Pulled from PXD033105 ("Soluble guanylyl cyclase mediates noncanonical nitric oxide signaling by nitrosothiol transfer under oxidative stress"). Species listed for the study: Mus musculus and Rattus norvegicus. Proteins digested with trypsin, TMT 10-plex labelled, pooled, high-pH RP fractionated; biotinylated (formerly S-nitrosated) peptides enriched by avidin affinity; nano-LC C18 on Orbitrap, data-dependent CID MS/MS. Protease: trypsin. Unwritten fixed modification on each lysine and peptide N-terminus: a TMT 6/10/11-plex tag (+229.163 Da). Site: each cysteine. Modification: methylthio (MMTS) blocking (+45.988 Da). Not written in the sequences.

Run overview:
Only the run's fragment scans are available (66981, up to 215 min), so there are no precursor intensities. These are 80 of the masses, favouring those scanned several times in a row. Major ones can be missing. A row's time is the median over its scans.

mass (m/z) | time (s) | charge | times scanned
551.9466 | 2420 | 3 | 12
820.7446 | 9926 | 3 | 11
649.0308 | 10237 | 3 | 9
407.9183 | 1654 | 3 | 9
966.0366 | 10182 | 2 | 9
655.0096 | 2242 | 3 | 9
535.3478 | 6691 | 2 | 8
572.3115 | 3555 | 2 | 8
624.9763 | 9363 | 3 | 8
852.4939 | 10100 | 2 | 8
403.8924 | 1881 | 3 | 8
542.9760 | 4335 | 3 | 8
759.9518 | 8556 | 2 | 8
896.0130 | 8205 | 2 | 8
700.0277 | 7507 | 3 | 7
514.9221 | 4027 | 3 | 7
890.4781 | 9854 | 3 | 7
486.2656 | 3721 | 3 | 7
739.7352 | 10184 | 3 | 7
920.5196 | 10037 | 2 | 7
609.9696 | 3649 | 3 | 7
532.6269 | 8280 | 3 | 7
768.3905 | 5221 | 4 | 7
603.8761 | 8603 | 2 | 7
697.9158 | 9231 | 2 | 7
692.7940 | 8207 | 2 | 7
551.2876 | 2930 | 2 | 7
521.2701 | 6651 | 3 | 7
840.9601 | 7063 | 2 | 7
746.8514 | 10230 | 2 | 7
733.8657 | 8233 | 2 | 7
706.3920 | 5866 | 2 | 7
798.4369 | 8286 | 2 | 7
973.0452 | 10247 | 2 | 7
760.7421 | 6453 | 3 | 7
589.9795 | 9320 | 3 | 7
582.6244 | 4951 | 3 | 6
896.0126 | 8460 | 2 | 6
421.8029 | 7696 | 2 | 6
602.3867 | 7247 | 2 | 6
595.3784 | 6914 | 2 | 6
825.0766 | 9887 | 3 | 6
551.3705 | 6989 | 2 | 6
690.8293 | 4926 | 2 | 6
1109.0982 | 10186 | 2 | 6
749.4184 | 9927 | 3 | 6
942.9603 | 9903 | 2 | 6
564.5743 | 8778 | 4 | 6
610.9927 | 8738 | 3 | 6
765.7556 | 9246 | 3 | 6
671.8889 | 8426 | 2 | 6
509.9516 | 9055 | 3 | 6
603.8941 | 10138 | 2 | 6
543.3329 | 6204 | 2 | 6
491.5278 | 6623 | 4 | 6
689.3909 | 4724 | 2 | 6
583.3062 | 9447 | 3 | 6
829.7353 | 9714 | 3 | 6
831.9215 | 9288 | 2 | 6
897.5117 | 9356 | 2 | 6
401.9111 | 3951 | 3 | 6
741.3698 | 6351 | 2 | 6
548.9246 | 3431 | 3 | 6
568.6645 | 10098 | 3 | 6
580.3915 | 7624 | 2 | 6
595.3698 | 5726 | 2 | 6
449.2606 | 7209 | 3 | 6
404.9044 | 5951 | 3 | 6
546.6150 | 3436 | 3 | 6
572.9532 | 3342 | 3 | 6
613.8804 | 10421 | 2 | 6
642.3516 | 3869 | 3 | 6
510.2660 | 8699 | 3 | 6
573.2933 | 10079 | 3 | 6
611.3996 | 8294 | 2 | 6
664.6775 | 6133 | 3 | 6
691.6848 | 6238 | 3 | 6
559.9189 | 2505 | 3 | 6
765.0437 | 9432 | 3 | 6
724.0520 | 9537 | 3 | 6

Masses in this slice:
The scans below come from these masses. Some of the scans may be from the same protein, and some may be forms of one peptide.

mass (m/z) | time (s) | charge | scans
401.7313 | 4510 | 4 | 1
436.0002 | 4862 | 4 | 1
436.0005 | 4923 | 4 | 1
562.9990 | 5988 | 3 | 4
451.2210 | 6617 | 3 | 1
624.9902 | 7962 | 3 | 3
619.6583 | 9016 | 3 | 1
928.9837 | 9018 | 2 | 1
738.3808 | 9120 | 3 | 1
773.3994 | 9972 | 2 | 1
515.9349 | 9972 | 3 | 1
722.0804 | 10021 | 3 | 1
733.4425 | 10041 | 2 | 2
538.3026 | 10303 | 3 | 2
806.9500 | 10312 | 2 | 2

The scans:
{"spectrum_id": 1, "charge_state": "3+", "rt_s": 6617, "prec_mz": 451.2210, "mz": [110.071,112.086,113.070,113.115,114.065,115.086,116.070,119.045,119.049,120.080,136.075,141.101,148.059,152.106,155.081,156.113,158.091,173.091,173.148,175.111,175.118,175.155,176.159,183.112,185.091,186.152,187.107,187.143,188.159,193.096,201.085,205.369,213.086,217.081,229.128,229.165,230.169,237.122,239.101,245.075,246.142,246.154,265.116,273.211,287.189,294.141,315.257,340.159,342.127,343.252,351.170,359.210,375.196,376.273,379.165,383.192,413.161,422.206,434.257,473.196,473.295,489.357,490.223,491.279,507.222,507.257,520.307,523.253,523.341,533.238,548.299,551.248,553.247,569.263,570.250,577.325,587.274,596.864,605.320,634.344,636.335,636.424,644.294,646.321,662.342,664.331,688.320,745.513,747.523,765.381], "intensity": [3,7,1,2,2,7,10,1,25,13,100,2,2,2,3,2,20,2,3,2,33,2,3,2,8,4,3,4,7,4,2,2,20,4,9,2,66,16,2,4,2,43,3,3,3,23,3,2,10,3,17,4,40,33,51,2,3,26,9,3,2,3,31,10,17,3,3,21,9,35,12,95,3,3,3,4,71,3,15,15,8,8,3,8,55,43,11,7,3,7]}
Labelled peaks: 551.248 = b_3, 587.274 = y_5, 230.169 = intact tag, 379.165 = b_1, 246.154 = y_2, 664.331 = b_4, 375.196 = y_3, 533.238 = b_3-H2O, 175.118 = y_1, 490.223 = y_4, 422.206 = a_2, 294.141 = y_5²⁺, 523.253 = a_3, 158.091 = y_1-NH3, 213.086 = int. PD, 351.170 = a_1, 688.320 = y_6, 342.127 = int. PDE, 229.128 = y_2-NH3, 185.091 = int. PD-CO, 636.335 = a_4, 646.321 = b_4-H2O, 112.086 = R-NH3 immonium, 765.381 = b_5, 217.081 = int. DE-CO, 245.075 = int. DE, 473.196 = y_4-NH3, 569.263 = y_5-H2O, 155.081 = int. AT-H2O, 570.250 = y_5-NH3, 413.161 = int. PDEA, 173.091 = int. AT, 201.085 = int. EA
Best hit: CATITPDEAR
Chance of being right: 0.99
Could also be: nothing close
Source protein: Isocitrate dehydrogenase [NADP], mitochondrial (Idh2, P56574, Rattus norvegicus)

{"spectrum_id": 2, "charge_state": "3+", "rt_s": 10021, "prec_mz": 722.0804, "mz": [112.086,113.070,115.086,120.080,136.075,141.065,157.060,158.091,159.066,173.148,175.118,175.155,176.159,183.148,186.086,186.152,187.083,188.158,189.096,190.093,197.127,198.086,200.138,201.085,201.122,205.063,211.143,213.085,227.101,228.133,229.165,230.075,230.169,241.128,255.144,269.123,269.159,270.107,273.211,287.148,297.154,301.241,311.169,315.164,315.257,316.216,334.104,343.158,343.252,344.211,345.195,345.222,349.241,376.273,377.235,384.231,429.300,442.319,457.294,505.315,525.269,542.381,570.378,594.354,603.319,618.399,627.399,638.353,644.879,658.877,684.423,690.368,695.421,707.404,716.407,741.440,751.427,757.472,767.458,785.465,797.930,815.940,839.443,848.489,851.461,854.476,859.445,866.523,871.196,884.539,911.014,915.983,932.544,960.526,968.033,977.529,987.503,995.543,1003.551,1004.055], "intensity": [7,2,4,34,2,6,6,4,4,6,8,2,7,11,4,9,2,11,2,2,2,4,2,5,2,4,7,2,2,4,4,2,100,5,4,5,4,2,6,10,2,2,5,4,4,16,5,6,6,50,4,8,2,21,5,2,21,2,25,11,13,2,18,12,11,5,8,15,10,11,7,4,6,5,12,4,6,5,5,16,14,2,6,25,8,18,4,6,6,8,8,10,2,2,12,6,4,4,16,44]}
Labelled peaks: 230.169 = intact tag, 344.211 = b_1, 120.080 = F immonium, 457.294 = b_2, 848.489 = y_5, 429.300 = a_2, 376.273 = y_1, 854.476 = y_13²⁺, 570.378 = b_3, 316.216 = a_1, 785.465 = b_6, 638.353 = y_3, 797.930 = y_12²⁺, 525.269 = y_2, 716.407 = p-NH3³⁺, 594.354 = b_9²⁺, 658.877 = b_10²⁺, 183.148 = int. PI-CO, 911.014 = y_14²⁺, 884.539 = b_7, 627.399 = b_4, 112.086 = R-NH3 immonium, 684.423 = b_5, 211.143 = int. PI, 977.529 = y_6, 866.523 = b_7-H2O, 707.404 = b_11²⁺, 767.458 = b_6-H2O, 311.169 = y_3-NH3²⁺, 757.472 = a_6, 315.164 = int. GGTV, 228.133 = int. LGG, 201.122 = int. TV, 227.101 = int. EP, 542.381 = a_3
Best hit: NILGGTVFREPIICK
Chance of being right: 0.99
Could also be: nothing close
Source protein: Isocitrate dehydrogenase [NADP], mitochondrial (Idh2, P56574, Rattus norvegicus)

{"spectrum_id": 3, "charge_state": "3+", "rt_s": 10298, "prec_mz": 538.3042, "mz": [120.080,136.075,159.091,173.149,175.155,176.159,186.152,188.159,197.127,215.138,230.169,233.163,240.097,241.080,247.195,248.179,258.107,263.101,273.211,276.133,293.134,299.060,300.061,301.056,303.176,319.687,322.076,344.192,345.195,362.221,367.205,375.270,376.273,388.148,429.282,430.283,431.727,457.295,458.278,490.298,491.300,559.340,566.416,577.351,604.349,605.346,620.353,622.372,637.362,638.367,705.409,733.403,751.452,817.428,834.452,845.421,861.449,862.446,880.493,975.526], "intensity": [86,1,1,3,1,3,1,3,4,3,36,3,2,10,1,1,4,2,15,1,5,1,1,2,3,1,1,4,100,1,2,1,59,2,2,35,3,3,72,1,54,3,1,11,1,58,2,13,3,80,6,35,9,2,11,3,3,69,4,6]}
Labelled peaks: 345.195 = b_1, 120.080 = F immonium, 638.367 = y_3, 458.278 = b_2, 862.446 = b_5, 376.273 = y_1, 605.346 = b_3, 491.300 = y_2, 230.169 = intact tag, 430.283 = a_2, 733.403 = b_4, 577.351 = a_3, 834.452 = a_5, 751.452 = y_4, 705.409 = a_4, 975.526 = b_6, 880.493 = y_5, 258.107 = int. QE, 845.421 = b_5-NH3, 263.101 = int. FD, 240.097 = int. QE-H2O, 620.353 = y_3-H2O, 276.133 = int. FQ, 319.687 = y_3²⁺
Best hit: DIFQEIFDK
Chance of being right: 0.99
Could also be: nothing close
Source protein: Isocitrate dehydrogenase [NADP], mitochondrial (Idh2, P56574, Rattus norvegicus)

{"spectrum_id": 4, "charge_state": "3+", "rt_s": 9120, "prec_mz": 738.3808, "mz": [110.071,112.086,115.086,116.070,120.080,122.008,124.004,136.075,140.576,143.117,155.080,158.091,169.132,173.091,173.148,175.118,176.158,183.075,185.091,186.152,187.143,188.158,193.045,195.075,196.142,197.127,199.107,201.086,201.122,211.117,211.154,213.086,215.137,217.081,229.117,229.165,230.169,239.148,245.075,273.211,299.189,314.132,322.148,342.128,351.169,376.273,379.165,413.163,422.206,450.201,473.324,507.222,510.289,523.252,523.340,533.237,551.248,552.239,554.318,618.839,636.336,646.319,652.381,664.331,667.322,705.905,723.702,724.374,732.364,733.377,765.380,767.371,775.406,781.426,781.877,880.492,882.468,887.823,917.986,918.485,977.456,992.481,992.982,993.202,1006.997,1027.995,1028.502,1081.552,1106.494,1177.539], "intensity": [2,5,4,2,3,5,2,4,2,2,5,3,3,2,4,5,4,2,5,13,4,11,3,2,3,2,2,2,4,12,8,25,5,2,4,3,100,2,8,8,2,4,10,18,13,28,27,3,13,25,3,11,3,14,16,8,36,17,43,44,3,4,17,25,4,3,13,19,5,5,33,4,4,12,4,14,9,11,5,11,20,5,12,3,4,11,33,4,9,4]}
Relative to scan 1, the neutral mass is about 861.48 Da heavier. Recurring here: that scan's b_1, b_3, b_4 and b_5.
Labelled peaks: 230.169 = intact tag, 618.839 = y_8²⁺, 554.318 = y_7²⁺, 551.248 = b_3, 765.380 = b_5, 376.273 = y_1, 379.165 = b_1, 664.331 = b_4, 213.086 = int. PD, 450.201 = b_2, 977.456 = b_7, 342.128 = int. PDE, 652.381 = y_3, 523.340 = y_2, 880.492 = y_5, 523.252 = a_3, 351.169 = a_1, 422.206 = a_2, 781.426 = y_4, 918.485 = y_14²⁺ isotope, 1106.494 = b_8, 882.468 = y_13²⁺, 533.237 = b_3-H2O, 245.075 = int. DE, 917.986 = y_14²⁺, 112.086 = R-NH3 immonium, 185.091 = int. PD-CO, 215.137 = int. TI, 155.080 = int. AT-H2O, 187.143 = int. TI-CO, 1177.539 = b_9, 775.406 = y_11²⁺, 229.117 = int. VE, 314.132 = int. TPD, 201.122 = int. VE-CO, 646.319 = b_4-H2O, 667.322 = b_10²⁺, 413.163 = int. PDEA, 636.336 = a_4, 120.080 = F immonium, 510.289 = y_6-NH3²⁺, 183.075 = int. EA-H2O, 197.127 = int. TI-H2O, 217.081 = int. DE-CO, 199.107 = int. TP, 201.086 = int. EA, 173.091 = int. AT
Best hit: CATITPDEARVEEFK
Chance of being right: 0.99
Could also be: nothing close
Source protein: Isocitrate dehydrogenase [NADP], mitochondrial (Idh2, P56574, Rattus norvegicus)

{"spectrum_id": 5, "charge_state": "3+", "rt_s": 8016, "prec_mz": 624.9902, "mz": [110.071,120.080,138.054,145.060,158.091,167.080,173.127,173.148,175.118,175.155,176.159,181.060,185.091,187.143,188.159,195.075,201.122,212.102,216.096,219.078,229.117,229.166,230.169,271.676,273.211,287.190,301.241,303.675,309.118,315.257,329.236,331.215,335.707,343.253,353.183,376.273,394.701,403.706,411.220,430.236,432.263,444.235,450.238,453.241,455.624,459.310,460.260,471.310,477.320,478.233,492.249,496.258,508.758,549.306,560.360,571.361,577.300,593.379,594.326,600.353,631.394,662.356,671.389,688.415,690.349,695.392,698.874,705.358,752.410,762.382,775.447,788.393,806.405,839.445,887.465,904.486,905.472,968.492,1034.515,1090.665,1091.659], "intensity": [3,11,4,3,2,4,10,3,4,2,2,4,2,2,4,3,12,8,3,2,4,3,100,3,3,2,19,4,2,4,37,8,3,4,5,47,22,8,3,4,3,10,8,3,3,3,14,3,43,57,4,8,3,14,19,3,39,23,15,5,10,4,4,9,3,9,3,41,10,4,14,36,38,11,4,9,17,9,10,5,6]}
Labelled peaks: 230.169 = intact tag, 478.233 = b_2, 376.273 = y_1, 477.320 = y_2, 705.358 = b_4, 577.300 = b_3, 806.405 = b_5, 329.236 = b_1, 788.393 = b_5-H2O, 301.241 = a_1, 560.360 = y_3-CH4SO, 905.472 = b_6, 549.306 = a_3, 775.447 = y_6-CH4SO, 201.122 = int. TV, 839.445 = y_6, 1034.515 = b_7, 631.394 = y_4-CH4SO, 752.410 = y_5, 173.127 = int. TV-CO, 968.492 = y_7, 904.486 = y_7-CH4SO, 688.415 = y_5-CH4SO, 695.392 = y_4, 450.238 = a_2, 303.675 = y_3-H2O²⁺, 887.465 = b_6-H2O, 229.117 = int. VE, 459.310 = y_2-H2O, 145.060 = int. SG, 216.096 = int. SGA, 411.220 = y_6-H2O²⁺, 219.078 = int. AM[Oxidation]
Best hit: VCVQTVESGAM[Oxidation]TK
Chance of being right: 0.99
Could also be: nothing close
Source protein: Isocitrate dehydrogenase [NADP], mitochondrial (Idh2, P56574, Rattus norvegicus)

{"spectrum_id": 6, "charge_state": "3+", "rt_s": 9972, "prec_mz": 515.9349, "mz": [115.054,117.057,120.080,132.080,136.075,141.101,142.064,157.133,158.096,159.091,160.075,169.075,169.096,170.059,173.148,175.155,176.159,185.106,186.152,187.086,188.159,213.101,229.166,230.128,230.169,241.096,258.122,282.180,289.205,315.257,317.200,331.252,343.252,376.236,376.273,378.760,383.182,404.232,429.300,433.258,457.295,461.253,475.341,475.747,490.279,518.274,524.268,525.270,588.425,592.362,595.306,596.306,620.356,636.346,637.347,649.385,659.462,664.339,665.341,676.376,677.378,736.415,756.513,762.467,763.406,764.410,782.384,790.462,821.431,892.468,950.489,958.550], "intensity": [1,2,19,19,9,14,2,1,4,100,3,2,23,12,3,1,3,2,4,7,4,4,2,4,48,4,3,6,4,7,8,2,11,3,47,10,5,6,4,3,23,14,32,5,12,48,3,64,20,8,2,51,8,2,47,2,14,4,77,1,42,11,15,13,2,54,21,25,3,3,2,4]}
Labelled peaks: 159.091 = W immonium, 665.341 = b_5, 525.270 = y_2, 764.410 = b_6, 596.306 = y_3, 518.274 = b_4, 230.169 = intact tag, 637.347 = a_5, 376.273 = y_1, 782.384 = y_4, 120.080 = F immonium, 461.253 = b_3, 490.279 = a_4, 736.415 = a_6, 317.200 = b_1, 404.232 = b_2, 383.182 = y_4-NH3²⁺, 230.128 = int. WA-CO, 289.205 = a_1, 258.122 = int. WA, 376.236 = a_2, 433.258 = a_3, 950.489 = b_7
Best hit: SSGGFVWACK
Chance of being right: 0.99
Could also be: nothing close
Source protein: Isocitrate dehydrogenase [NADP], mitochondrial (Idh2, P56574, Rattus norvegicus)
Probably mixed in: LNYGIPAIVK/3 at m/z 515.99, with 457.295 = b_2, 475.341 = y_2, 588.425 = y_3, 620.356 = b_3, 659.462 = y_4, 677.378 = b_4, 756.513 = y_5, 790.462 = b_5, 958.550 = b_7

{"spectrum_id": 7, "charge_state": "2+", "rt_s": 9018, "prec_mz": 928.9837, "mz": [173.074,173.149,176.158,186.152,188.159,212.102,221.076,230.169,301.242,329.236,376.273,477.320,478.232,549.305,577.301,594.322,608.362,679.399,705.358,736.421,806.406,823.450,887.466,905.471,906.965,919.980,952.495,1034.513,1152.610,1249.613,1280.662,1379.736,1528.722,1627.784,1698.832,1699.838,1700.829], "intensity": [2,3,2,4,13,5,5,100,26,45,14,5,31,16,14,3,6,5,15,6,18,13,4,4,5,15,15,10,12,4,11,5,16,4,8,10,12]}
Compared with scan 5, this peptide measures about 16.00 Da lighter. The peaks in common include scan 5's b_2, b_3, b_4, b_5, b_6, b_7, y_1 and y_2. Moved by the same mass: scan 5's y_4 to 679.399, y_5 to 736.421, y_6 to 823.450, y_7 to 952.495.
Labelled peaks: 230.169 = intact tag, 329.236 = b_1, 478.232 = b_2, 301.242 = a_1, 806.406 = b_5, 549.305 = a_3, 1528.722 = y_12, 705.358 = b_4, 952.495 = y_7, 919.980 = p-H2O²⁺, 577.301 = b_3, 376.273 = y_1, 823.450 = y_6, 1152.610 = y_9, 1280.662 = y_10, 1034.513 = b_7, 608.362 = y_3, 736.421 = y_5, 679.399 = y_4, 477.320 = y_2, 1379.736 = y_11, 905.471 = b_6, 887.466 = b_6-H2O, 1249.613 = b_10
Best hit: VCVQTVESGAMTK
Chance of being right: 0.99
Could also be: nothing close
Source protein: Isocitrate dehydrogenase [NADP], mitochondrial (Idh2, P56574, Rattus norvegicus)

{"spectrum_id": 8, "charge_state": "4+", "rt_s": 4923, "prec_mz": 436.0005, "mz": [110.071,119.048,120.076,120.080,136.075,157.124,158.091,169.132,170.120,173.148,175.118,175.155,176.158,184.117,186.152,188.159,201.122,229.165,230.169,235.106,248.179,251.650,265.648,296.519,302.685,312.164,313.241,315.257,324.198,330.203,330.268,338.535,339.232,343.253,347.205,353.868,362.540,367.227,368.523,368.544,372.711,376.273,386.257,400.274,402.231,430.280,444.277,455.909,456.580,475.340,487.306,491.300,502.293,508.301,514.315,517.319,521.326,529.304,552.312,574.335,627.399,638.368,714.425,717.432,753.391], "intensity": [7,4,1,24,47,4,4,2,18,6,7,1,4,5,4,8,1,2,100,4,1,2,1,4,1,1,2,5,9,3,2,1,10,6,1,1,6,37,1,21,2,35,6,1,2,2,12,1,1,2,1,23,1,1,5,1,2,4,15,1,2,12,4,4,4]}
Labelled peaks: 230.169 = intact tag, 136.075 = Y immonium, 367.227 = b_1, 376.273 = y_1, 120.080 = F immonium, 491.300 = y_2, 368.544 = b_5³⁺, 552.312 = b_5²⁺, 638.368 = y_3, 444.277 = b_3²⁺, 339.232 = a_1, 110.071 = H immonium, 184.117 = b_1²⁺, 296.519 = b_3³⁺, 753.391 = y_4, 330.203 = b_4³⁺, 521.326 = int. YK, 574.335 = int. KTD, 455.909 = b_7³⁺, 502.293 = a_2, 265.648 = b_2²⁺
Best hit: HYKTDFDK
Chance of being right: 0.99
Could also be: nothing close
Source protein: Isocitrate dehydrogenase [NADP], mitochondrial (Idh2, P56574, Rattus norvegicus)

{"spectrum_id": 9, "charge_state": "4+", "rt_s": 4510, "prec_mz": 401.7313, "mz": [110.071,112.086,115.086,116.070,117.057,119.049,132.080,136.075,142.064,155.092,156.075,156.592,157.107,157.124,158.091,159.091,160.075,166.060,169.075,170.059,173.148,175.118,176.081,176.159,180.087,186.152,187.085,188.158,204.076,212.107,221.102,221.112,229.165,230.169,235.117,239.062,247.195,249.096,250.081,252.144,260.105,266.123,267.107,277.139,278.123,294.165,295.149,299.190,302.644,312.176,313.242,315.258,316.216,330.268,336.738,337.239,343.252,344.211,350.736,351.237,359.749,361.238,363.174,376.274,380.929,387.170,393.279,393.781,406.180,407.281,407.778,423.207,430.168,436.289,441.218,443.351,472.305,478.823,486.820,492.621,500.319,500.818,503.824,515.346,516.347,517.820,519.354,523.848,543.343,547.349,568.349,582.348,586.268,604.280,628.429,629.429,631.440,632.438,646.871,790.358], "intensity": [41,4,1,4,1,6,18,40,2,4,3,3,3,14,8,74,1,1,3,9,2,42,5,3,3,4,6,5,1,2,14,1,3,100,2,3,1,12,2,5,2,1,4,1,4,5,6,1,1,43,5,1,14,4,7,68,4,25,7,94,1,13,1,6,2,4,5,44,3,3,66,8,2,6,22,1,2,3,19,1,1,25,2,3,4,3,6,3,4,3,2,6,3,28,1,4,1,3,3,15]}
Labelled peaks: 230.169 = intact tag, 351.237 = b_2²⁺, 159.091 = W immonium, 407.778 = b_3²⁺, 312.176 = y_2, 175.118 = y_1, 110.071 = H immonium, 136.075 = Y immonium, 604.280 = y_4, 500.818 = b_4²⁺, 344.211 = b_1, 441.218 = y_3, 790.358 = y_5, 316.216 = a_1, 249.096 = int. EH-H2O, 423.207 = y_3-H2O, 158.091 = y_1-NH3, 582.348 = b_5²⁺, 295.149 = y_2-NH3, 294.165 = y_2-H2O, 112.086 = R-NH3 immonium, 267.107 = int. EH, 387.170 = y_5-NH3²⁺, 156.592 = y_2²⁺, 157.107 = y_1-H2O, 586.268 = y_4-H2O, 646.871 = b_6²⁺, 212.107 = y_3-H2O²⁺, 430.168 = int. YEH, 221.112 = y_3²⁺, 302.644 = y_4²⁺
Best hit: NKIWYEHR
Chance of being right: 0.99
Could also be: nothing close
Source protein: Isocitrate dehydrogenase [NADP], mitochondrial (Idh2, P56574, Rattus norvegicus)

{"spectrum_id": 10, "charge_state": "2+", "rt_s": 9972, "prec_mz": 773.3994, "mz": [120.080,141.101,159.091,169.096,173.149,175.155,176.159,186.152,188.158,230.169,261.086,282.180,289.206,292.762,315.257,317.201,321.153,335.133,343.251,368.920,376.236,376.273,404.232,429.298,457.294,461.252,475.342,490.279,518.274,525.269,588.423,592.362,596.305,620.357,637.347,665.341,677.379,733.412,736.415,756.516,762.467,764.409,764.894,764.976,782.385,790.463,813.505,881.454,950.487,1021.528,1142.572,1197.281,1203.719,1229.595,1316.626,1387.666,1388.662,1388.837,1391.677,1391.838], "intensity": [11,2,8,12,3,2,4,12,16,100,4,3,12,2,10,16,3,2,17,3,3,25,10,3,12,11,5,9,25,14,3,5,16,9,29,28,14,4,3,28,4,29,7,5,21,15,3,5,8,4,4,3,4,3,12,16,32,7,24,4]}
Same neutral mass as scan 6, at another charge and at about the same time. The peaks in common include scan 6's b_4, b_5, b_6, b_7, y_1, y_2, y_3 and y_4.
Labelled peaks: 230.169 = intact tag, 764.409 = b_6, 637.347 = a_5, 665.341 = b_5, 518.274 = b_4, 376.273 = y_1, 782.385 = y_4, 317.201 = b_1, 596.305 = y_3, 525.269 = y_2, 289.206 = a_1, 120.080 = F immonium, 461.252 = b_3, 404.232 = b_2, 490.279 = a_4, 159.091 = W immonium, 950.487 = b_7, 881.454 = y_5, 1021.528 = b_8, 1142.572 = y_8, 1229.595 = y_9, 376.236 = a_2, 736.415 = a_6
Best hit: SSGGFVWACK
Chance of being right: 0.99
Could also be: nothing close
Source protein: Isocitrate dehydrogenase [NADP], mitochondrial (Idh2, P56574, Rattus norvegicus)

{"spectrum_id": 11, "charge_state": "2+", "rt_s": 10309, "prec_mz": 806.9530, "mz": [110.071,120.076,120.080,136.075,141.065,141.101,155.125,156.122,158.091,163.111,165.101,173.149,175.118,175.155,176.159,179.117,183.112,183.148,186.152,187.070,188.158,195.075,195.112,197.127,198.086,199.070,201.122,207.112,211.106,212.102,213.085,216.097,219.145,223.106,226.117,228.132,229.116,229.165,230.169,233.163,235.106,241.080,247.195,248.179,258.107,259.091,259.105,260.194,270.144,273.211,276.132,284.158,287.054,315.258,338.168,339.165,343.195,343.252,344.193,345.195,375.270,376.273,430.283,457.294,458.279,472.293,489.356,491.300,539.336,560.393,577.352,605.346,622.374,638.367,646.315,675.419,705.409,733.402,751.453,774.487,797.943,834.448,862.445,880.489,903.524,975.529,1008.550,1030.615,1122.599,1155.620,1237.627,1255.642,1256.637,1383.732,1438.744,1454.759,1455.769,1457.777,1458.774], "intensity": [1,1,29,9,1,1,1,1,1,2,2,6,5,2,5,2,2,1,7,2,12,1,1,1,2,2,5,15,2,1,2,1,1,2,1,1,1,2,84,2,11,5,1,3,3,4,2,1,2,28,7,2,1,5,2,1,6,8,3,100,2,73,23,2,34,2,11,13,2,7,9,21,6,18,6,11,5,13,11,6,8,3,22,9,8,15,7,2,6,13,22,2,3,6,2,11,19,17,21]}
The same neutral mass as scan 3, at another charge and at about the same time. Shared peaks include that scan's b_4, b_5, b_6, y_1, y_2, y_3, y_4 and y_5.
Labelled peaks: 345.195 = b_1, 230.169 = intact tag, 376.273 = y_1, 458.279 = b_2, 120.080 = F immonium, 430.283 = a_2, 862.445 = b_5, 1237.627 = b_8, 605.346 = b_3, 638.367 = y_3, 975.529 = b_6, 733.402 = b_4, 1155.620 = y_7, 491.300 = y_2, 751.453 = y_4, 880.489 = y_5, 577.352 = a_3, 797.943 = p-H2O²⁺, 1008.550 = y_6, 276.132 = int. FQ, 1122.599 = b_7, 705.409 = a_4, 834.448 = a_5, 258.107 = int. QE
Best hit: DIFQEIFDK
Chance of being right: 0.99
Could also be: nothing close
Source protein: Isocitrate dehydrogenase [NADP], mitochondrial (Idh2, P56574, Rattus norvegicus)

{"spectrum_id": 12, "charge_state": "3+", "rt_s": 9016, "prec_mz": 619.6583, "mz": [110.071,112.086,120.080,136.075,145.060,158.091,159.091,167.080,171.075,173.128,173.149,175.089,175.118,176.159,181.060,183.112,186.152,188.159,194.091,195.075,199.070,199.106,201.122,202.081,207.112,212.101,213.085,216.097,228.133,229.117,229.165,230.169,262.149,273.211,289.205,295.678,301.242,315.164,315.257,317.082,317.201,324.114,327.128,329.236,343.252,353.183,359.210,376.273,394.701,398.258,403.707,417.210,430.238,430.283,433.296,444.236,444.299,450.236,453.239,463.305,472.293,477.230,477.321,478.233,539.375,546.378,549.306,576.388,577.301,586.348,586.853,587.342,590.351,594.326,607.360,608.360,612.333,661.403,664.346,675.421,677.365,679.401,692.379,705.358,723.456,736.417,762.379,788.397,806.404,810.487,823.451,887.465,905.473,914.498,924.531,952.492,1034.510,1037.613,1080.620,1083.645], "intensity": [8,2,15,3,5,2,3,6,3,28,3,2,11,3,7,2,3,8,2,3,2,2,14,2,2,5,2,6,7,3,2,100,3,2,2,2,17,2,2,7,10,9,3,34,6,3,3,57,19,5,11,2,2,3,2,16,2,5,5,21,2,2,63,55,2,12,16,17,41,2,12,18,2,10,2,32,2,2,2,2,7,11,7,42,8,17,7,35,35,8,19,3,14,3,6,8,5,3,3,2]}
The same neutral mass as scan 7, in a different charge state and at about the same time. Recurring here: scan 7's b_7, y_1, y_2, y_3, y_4, y_5, y_6 and y_7.
Labelled peaks: 230.169 = intact tag, 477.321 = y_2, 376.273 = y_1, 478.233 = b_2, 705.358 = b_4, 577.301 = b_3, 806.404 = b_5, 788.397 = b_5-H2O, 329.236 = b_1, 608.360 = y_3, 173.128 = int. TV-CO, 823.451 = y_6, 301.242 = a_1, 736.417 = y_5, 549.306 = a_3, 905.473 = b_6, 201.122 = int. TV, 679.401 = y_4, 952.492 = y_7, 228.133 = int. VQ, 677.365 = a_4, 216.097 = int. SGA, 450.236 = a_2, 1034.510 = b_7, 145.060 = int. SG, 887.465 = b_6-H2O, 229.117 = int. VE, 295.678 = y_3-H2O²⁺, 590.351 = y_3-H2O, 183.112 = int. TV-H2O
Best hit: VCVQTVESGAMTK
Chance of being right: 0.99
Could also be: nothing close
Source protein: Isocitrate dehydrogenase [NADP], mitochondrial (Idh2, P56574, Rattus norvegicus)

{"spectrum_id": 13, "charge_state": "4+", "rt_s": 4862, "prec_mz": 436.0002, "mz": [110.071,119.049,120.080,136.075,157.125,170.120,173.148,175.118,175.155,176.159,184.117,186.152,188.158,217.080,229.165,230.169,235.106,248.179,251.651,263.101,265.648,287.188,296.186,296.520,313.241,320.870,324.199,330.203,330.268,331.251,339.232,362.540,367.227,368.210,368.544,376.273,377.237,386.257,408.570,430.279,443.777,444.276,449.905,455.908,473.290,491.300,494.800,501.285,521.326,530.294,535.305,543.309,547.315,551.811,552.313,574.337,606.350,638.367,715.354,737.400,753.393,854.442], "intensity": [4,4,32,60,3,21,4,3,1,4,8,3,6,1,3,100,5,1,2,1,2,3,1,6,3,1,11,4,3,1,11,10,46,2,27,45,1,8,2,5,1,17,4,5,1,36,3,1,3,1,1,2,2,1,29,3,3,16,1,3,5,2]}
The same precursor as scan 8. Recurring here: that scan's b_4³⁺, b_5²⁺, b_5³⁺, b_7³⁺, y_1, y_2, y_3 and y_4.
Labelled peaks: 230.169 = intact tag, 136.075 = Y immonium, 367.227 = b_1, 376.273 = y_1, 491.300 = y_2, 120.080 = F immonium, 552.313 = b_5²⁺, 368.544 = b_5³⁺, 444.276 = b_3²⁺, 638.367 = y_3, 339.232 = a_1, 184.117 = b_1²⁺, 296.520 = b_3³⁺, 753.393 = y_4, 455.908 = b_7³⁺, 235.106 = int. DF-CO, 110.071 = H immonium, 330.203 = b_4³⁺, 574.337 = int. KTD, 494.800 = b_4²⁺, 737.400 = int. YKTD, 606.350 = y_6²⁺, 521.326 = int. YK, 265.648 = b_2²⁺, 854.442 = y_5, 543.309 = b_5-H2O²⁺, 530.294 = b_2, 473.290 = y_2-H2O, 217.080 = int. TD, 263.101 = int. DF
Best hit: HYKTDFDK
Chance of being right: 0.99
Could also be: nothing close
Source protein: Isocitrate dehydrogenase [NADP], mitochondrial (Idh2, P56574, Rattus norvegicus)

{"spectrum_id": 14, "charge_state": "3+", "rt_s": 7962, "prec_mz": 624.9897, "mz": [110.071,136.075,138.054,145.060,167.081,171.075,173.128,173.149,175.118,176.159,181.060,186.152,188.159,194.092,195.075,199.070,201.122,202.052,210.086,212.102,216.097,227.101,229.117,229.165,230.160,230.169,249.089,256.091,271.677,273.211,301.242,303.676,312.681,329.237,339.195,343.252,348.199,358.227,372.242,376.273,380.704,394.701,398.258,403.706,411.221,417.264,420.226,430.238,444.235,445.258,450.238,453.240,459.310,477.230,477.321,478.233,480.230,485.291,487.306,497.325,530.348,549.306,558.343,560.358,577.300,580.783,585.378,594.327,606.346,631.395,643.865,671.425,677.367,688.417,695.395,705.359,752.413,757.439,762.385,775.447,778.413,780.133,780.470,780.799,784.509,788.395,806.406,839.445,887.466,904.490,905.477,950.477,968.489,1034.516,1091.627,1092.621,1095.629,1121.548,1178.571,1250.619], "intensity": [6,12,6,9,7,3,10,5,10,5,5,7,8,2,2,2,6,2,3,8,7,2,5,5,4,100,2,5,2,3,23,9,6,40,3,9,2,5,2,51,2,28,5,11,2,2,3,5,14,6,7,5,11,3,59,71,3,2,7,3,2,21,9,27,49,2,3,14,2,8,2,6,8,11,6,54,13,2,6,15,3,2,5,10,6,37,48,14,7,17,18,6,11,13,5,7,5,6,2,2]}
The same precursor as scan 5. Recurring here: scan 5's b_6, b_7, y_1, y_2, y_4, y_5, y_6 and y_7.
Labelled peaks: 230.169 = intact tag, 478.233 = b_2, 477.321 = y_2, 705.359 = b_4, 376.273 = y_1, 577.300 = b_3, 806.406 = b_5, 329.237 = b_1, 788.395 = b_5-H2O, 560.358 = y_3-CH4SO, 301.242 = a_1, 549.306 = a_3, 905.477 = b_6, 904.490 = y_7-CH4SO, 775.447 = y_6-CH4SO, 839.445 = y_6, 1034.516 = b_7, 752.413 = y_5, 459.310 = y_2-H2O, 968.489 = y_7, 688.417 = y_5-CH4SO, 173.128 = int. TV-CO, 303.676 = y_3-H2O²⁺, 145.060 = int. SG, 631.395 = y_4-CH4SO, 677.367 = a_4, 887.466 = b_6-H2O, 216.097 = int. SGA, 450.238 = a_2, 695.395 = y_4, 312.681 = y_3²⁺, 950.477 = y_7-H2O, 1121.548 = b_8, 201.122 = int. TV, 229.117 = int. VE, 230.160 = y_2-H2O²⁺, 339.195 = y_4-H2O²⁺, 778.413 = a_5, 420.226 = y_6²⁺, 1178.571 = b_9, 411.221 = y_6-H2O²⁺, 606.346 = y_3-H2O, 249.089 = int. M[Oxidation]T, 348.199 = y_4²⁺
Best hit: VCVQTVESGAM[Oxidation]TK
Chance of being right: 0.99
Could also be: nothing close
Source protein: Isocitrate dehydrogenase [NADP], mitochondrial (Idh2, P56574, Rattus norvegicus)

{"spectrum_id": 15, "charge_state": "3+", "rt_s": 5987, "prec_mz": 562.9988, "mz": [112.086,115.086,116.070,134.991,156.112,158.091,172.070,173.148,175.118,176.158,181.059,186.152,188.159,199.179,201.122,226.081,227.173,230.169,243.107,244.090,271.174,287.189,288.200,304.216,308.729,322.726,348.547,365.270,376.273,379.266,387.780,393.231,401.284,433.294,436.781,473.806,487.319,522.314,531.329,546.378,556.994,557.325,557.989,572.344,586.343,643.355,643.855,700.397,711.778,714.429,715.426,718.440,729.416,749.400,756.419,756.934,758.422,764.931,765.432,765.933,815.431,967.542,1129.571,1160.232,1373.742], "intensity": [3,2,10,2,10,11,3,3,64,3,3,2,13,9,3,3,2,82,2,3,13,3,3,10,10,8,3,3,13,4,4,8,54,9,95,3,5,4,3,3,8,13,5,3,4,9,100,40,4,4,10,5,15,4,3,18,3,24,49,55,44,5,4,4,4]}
Labelled peaks: 643.855 = b_8²⁺, 436.781 = b_4²⁺, 230.169 = intact tag, 175.118 = y_1, 401.284 = y_3, 815.431 = y_7, 700.397 = b_9²⁺, 756.934 = b_10²⁺, 271.174 = y_2-NH3, 557.325 = p-NH3³⁺, 158.091 = y_1-NH3, 199.179 = int. LI-CO, 322.726 = b_2²⁺, 556.994 = p-H2O³⁺, 586.343 = b_7²⁺, 522.314 = b_6²⁺, 379.266 = b_3²⁺, 287.189 = b_1, 112.086 = R-NH3 immonium, 244.090 = int. QD, 288.200 = y_2, 172.070 = int. GN, 243.107 = int. NQ, 227.173 = int. LI
Best hit: GKLDGNQDLIR
Chance of being right: 0.99
Could also be: nothing close
Source protein: Isocitrate dehydrogenase [NADP], mitochondrial (Idh2, P56574, Rattus norvegicus)

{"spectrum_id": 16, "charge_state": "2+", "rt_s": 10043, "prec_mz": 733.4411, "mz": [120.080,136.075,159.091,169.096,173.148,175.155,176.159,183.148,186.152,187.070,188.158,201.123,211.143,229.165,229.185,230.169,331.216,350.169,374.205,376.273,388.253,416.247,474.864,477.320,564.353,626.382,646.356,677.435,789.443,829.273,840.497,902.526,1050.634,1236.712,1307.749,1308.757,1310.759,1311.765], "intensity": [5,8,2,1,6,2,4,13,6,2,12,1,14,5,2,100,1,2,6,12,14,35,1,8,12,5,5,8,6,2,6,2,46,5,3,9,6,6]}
Labelled peaks: 230.169 = intact tag, 1050.634 = y_7, 416.247 = b_1, 388.253 = a_1, 211.143 = int. PL, 183.148 = int. PL-CO, 564.353 = y_3, 376.273 = y_1, 477.320 = y_2, 677.435 = y_4, 136.075 = Y immonium, 789.443 = b_4, 374.205 = int. PLY, 840.497 = y_5, 626.382 = b_3, 902.526 = b_5, 159.091 = W immonium, 201.123 = int. LS
Best hit: WPLYLSTK
Chance of being right: 0.99
Could also be: nothing close
Source protein: Isocitrate dehydrogenase [NADP], mitochondrial (Idh2, P56574, Rattus norvegicus) (or a close relative)

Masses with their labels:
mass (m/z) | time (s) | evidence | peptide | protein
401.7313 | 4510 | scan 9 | NKIWYEHR | Idh2
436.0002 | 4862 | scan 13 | HYKTDFDK | Idh2
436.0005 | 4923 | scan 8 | HYKTDFDK | Idh2
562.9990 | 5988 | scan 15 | GKLDGNQDLIR | Idh2
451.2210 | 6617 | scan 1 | CATITPDEAR | Idh2
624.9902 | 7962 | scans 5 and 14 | VCVQTVESGAM[Oxidation]TK | Idh2
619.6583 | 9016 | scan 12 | VCVQTVESGAMTK | Idh2
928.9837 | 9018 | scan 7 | VCVQTVESGAMTK | Idh2
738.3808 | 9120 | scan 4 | CATITPDEARVEEFK | Idh2
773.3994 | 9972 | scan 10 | SSGGFVWACK | Idh2
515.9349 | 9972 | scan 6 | SSGGFVWACK | Idh2
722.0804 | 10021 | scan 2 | NILGGTVFREPIICK | Idh2
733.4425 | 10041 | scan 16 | WPLYLSTK | Idh2 (or a close relative)
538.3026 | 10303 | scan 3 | DIFQEIFDK | Idh2
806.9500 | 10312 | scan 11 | DIFQEIFDK | Idh2

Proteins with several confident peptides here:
- Scans 1, 2, 3, 4, 5, 6, 7, 8, 9, 10, 11, 12, 13, 14, 15 and 16: 10 peptides of Isocitrate dehydrogenase [NADP], mitochondrial (Idh2, P56574, Rattus norvegicus). These scans cover residues 113-127, 141-155, 244-251, 264-288, 300-309, 383-393 and 401-413 of its 452 residues. 1 of the peptides could also come from a close relative.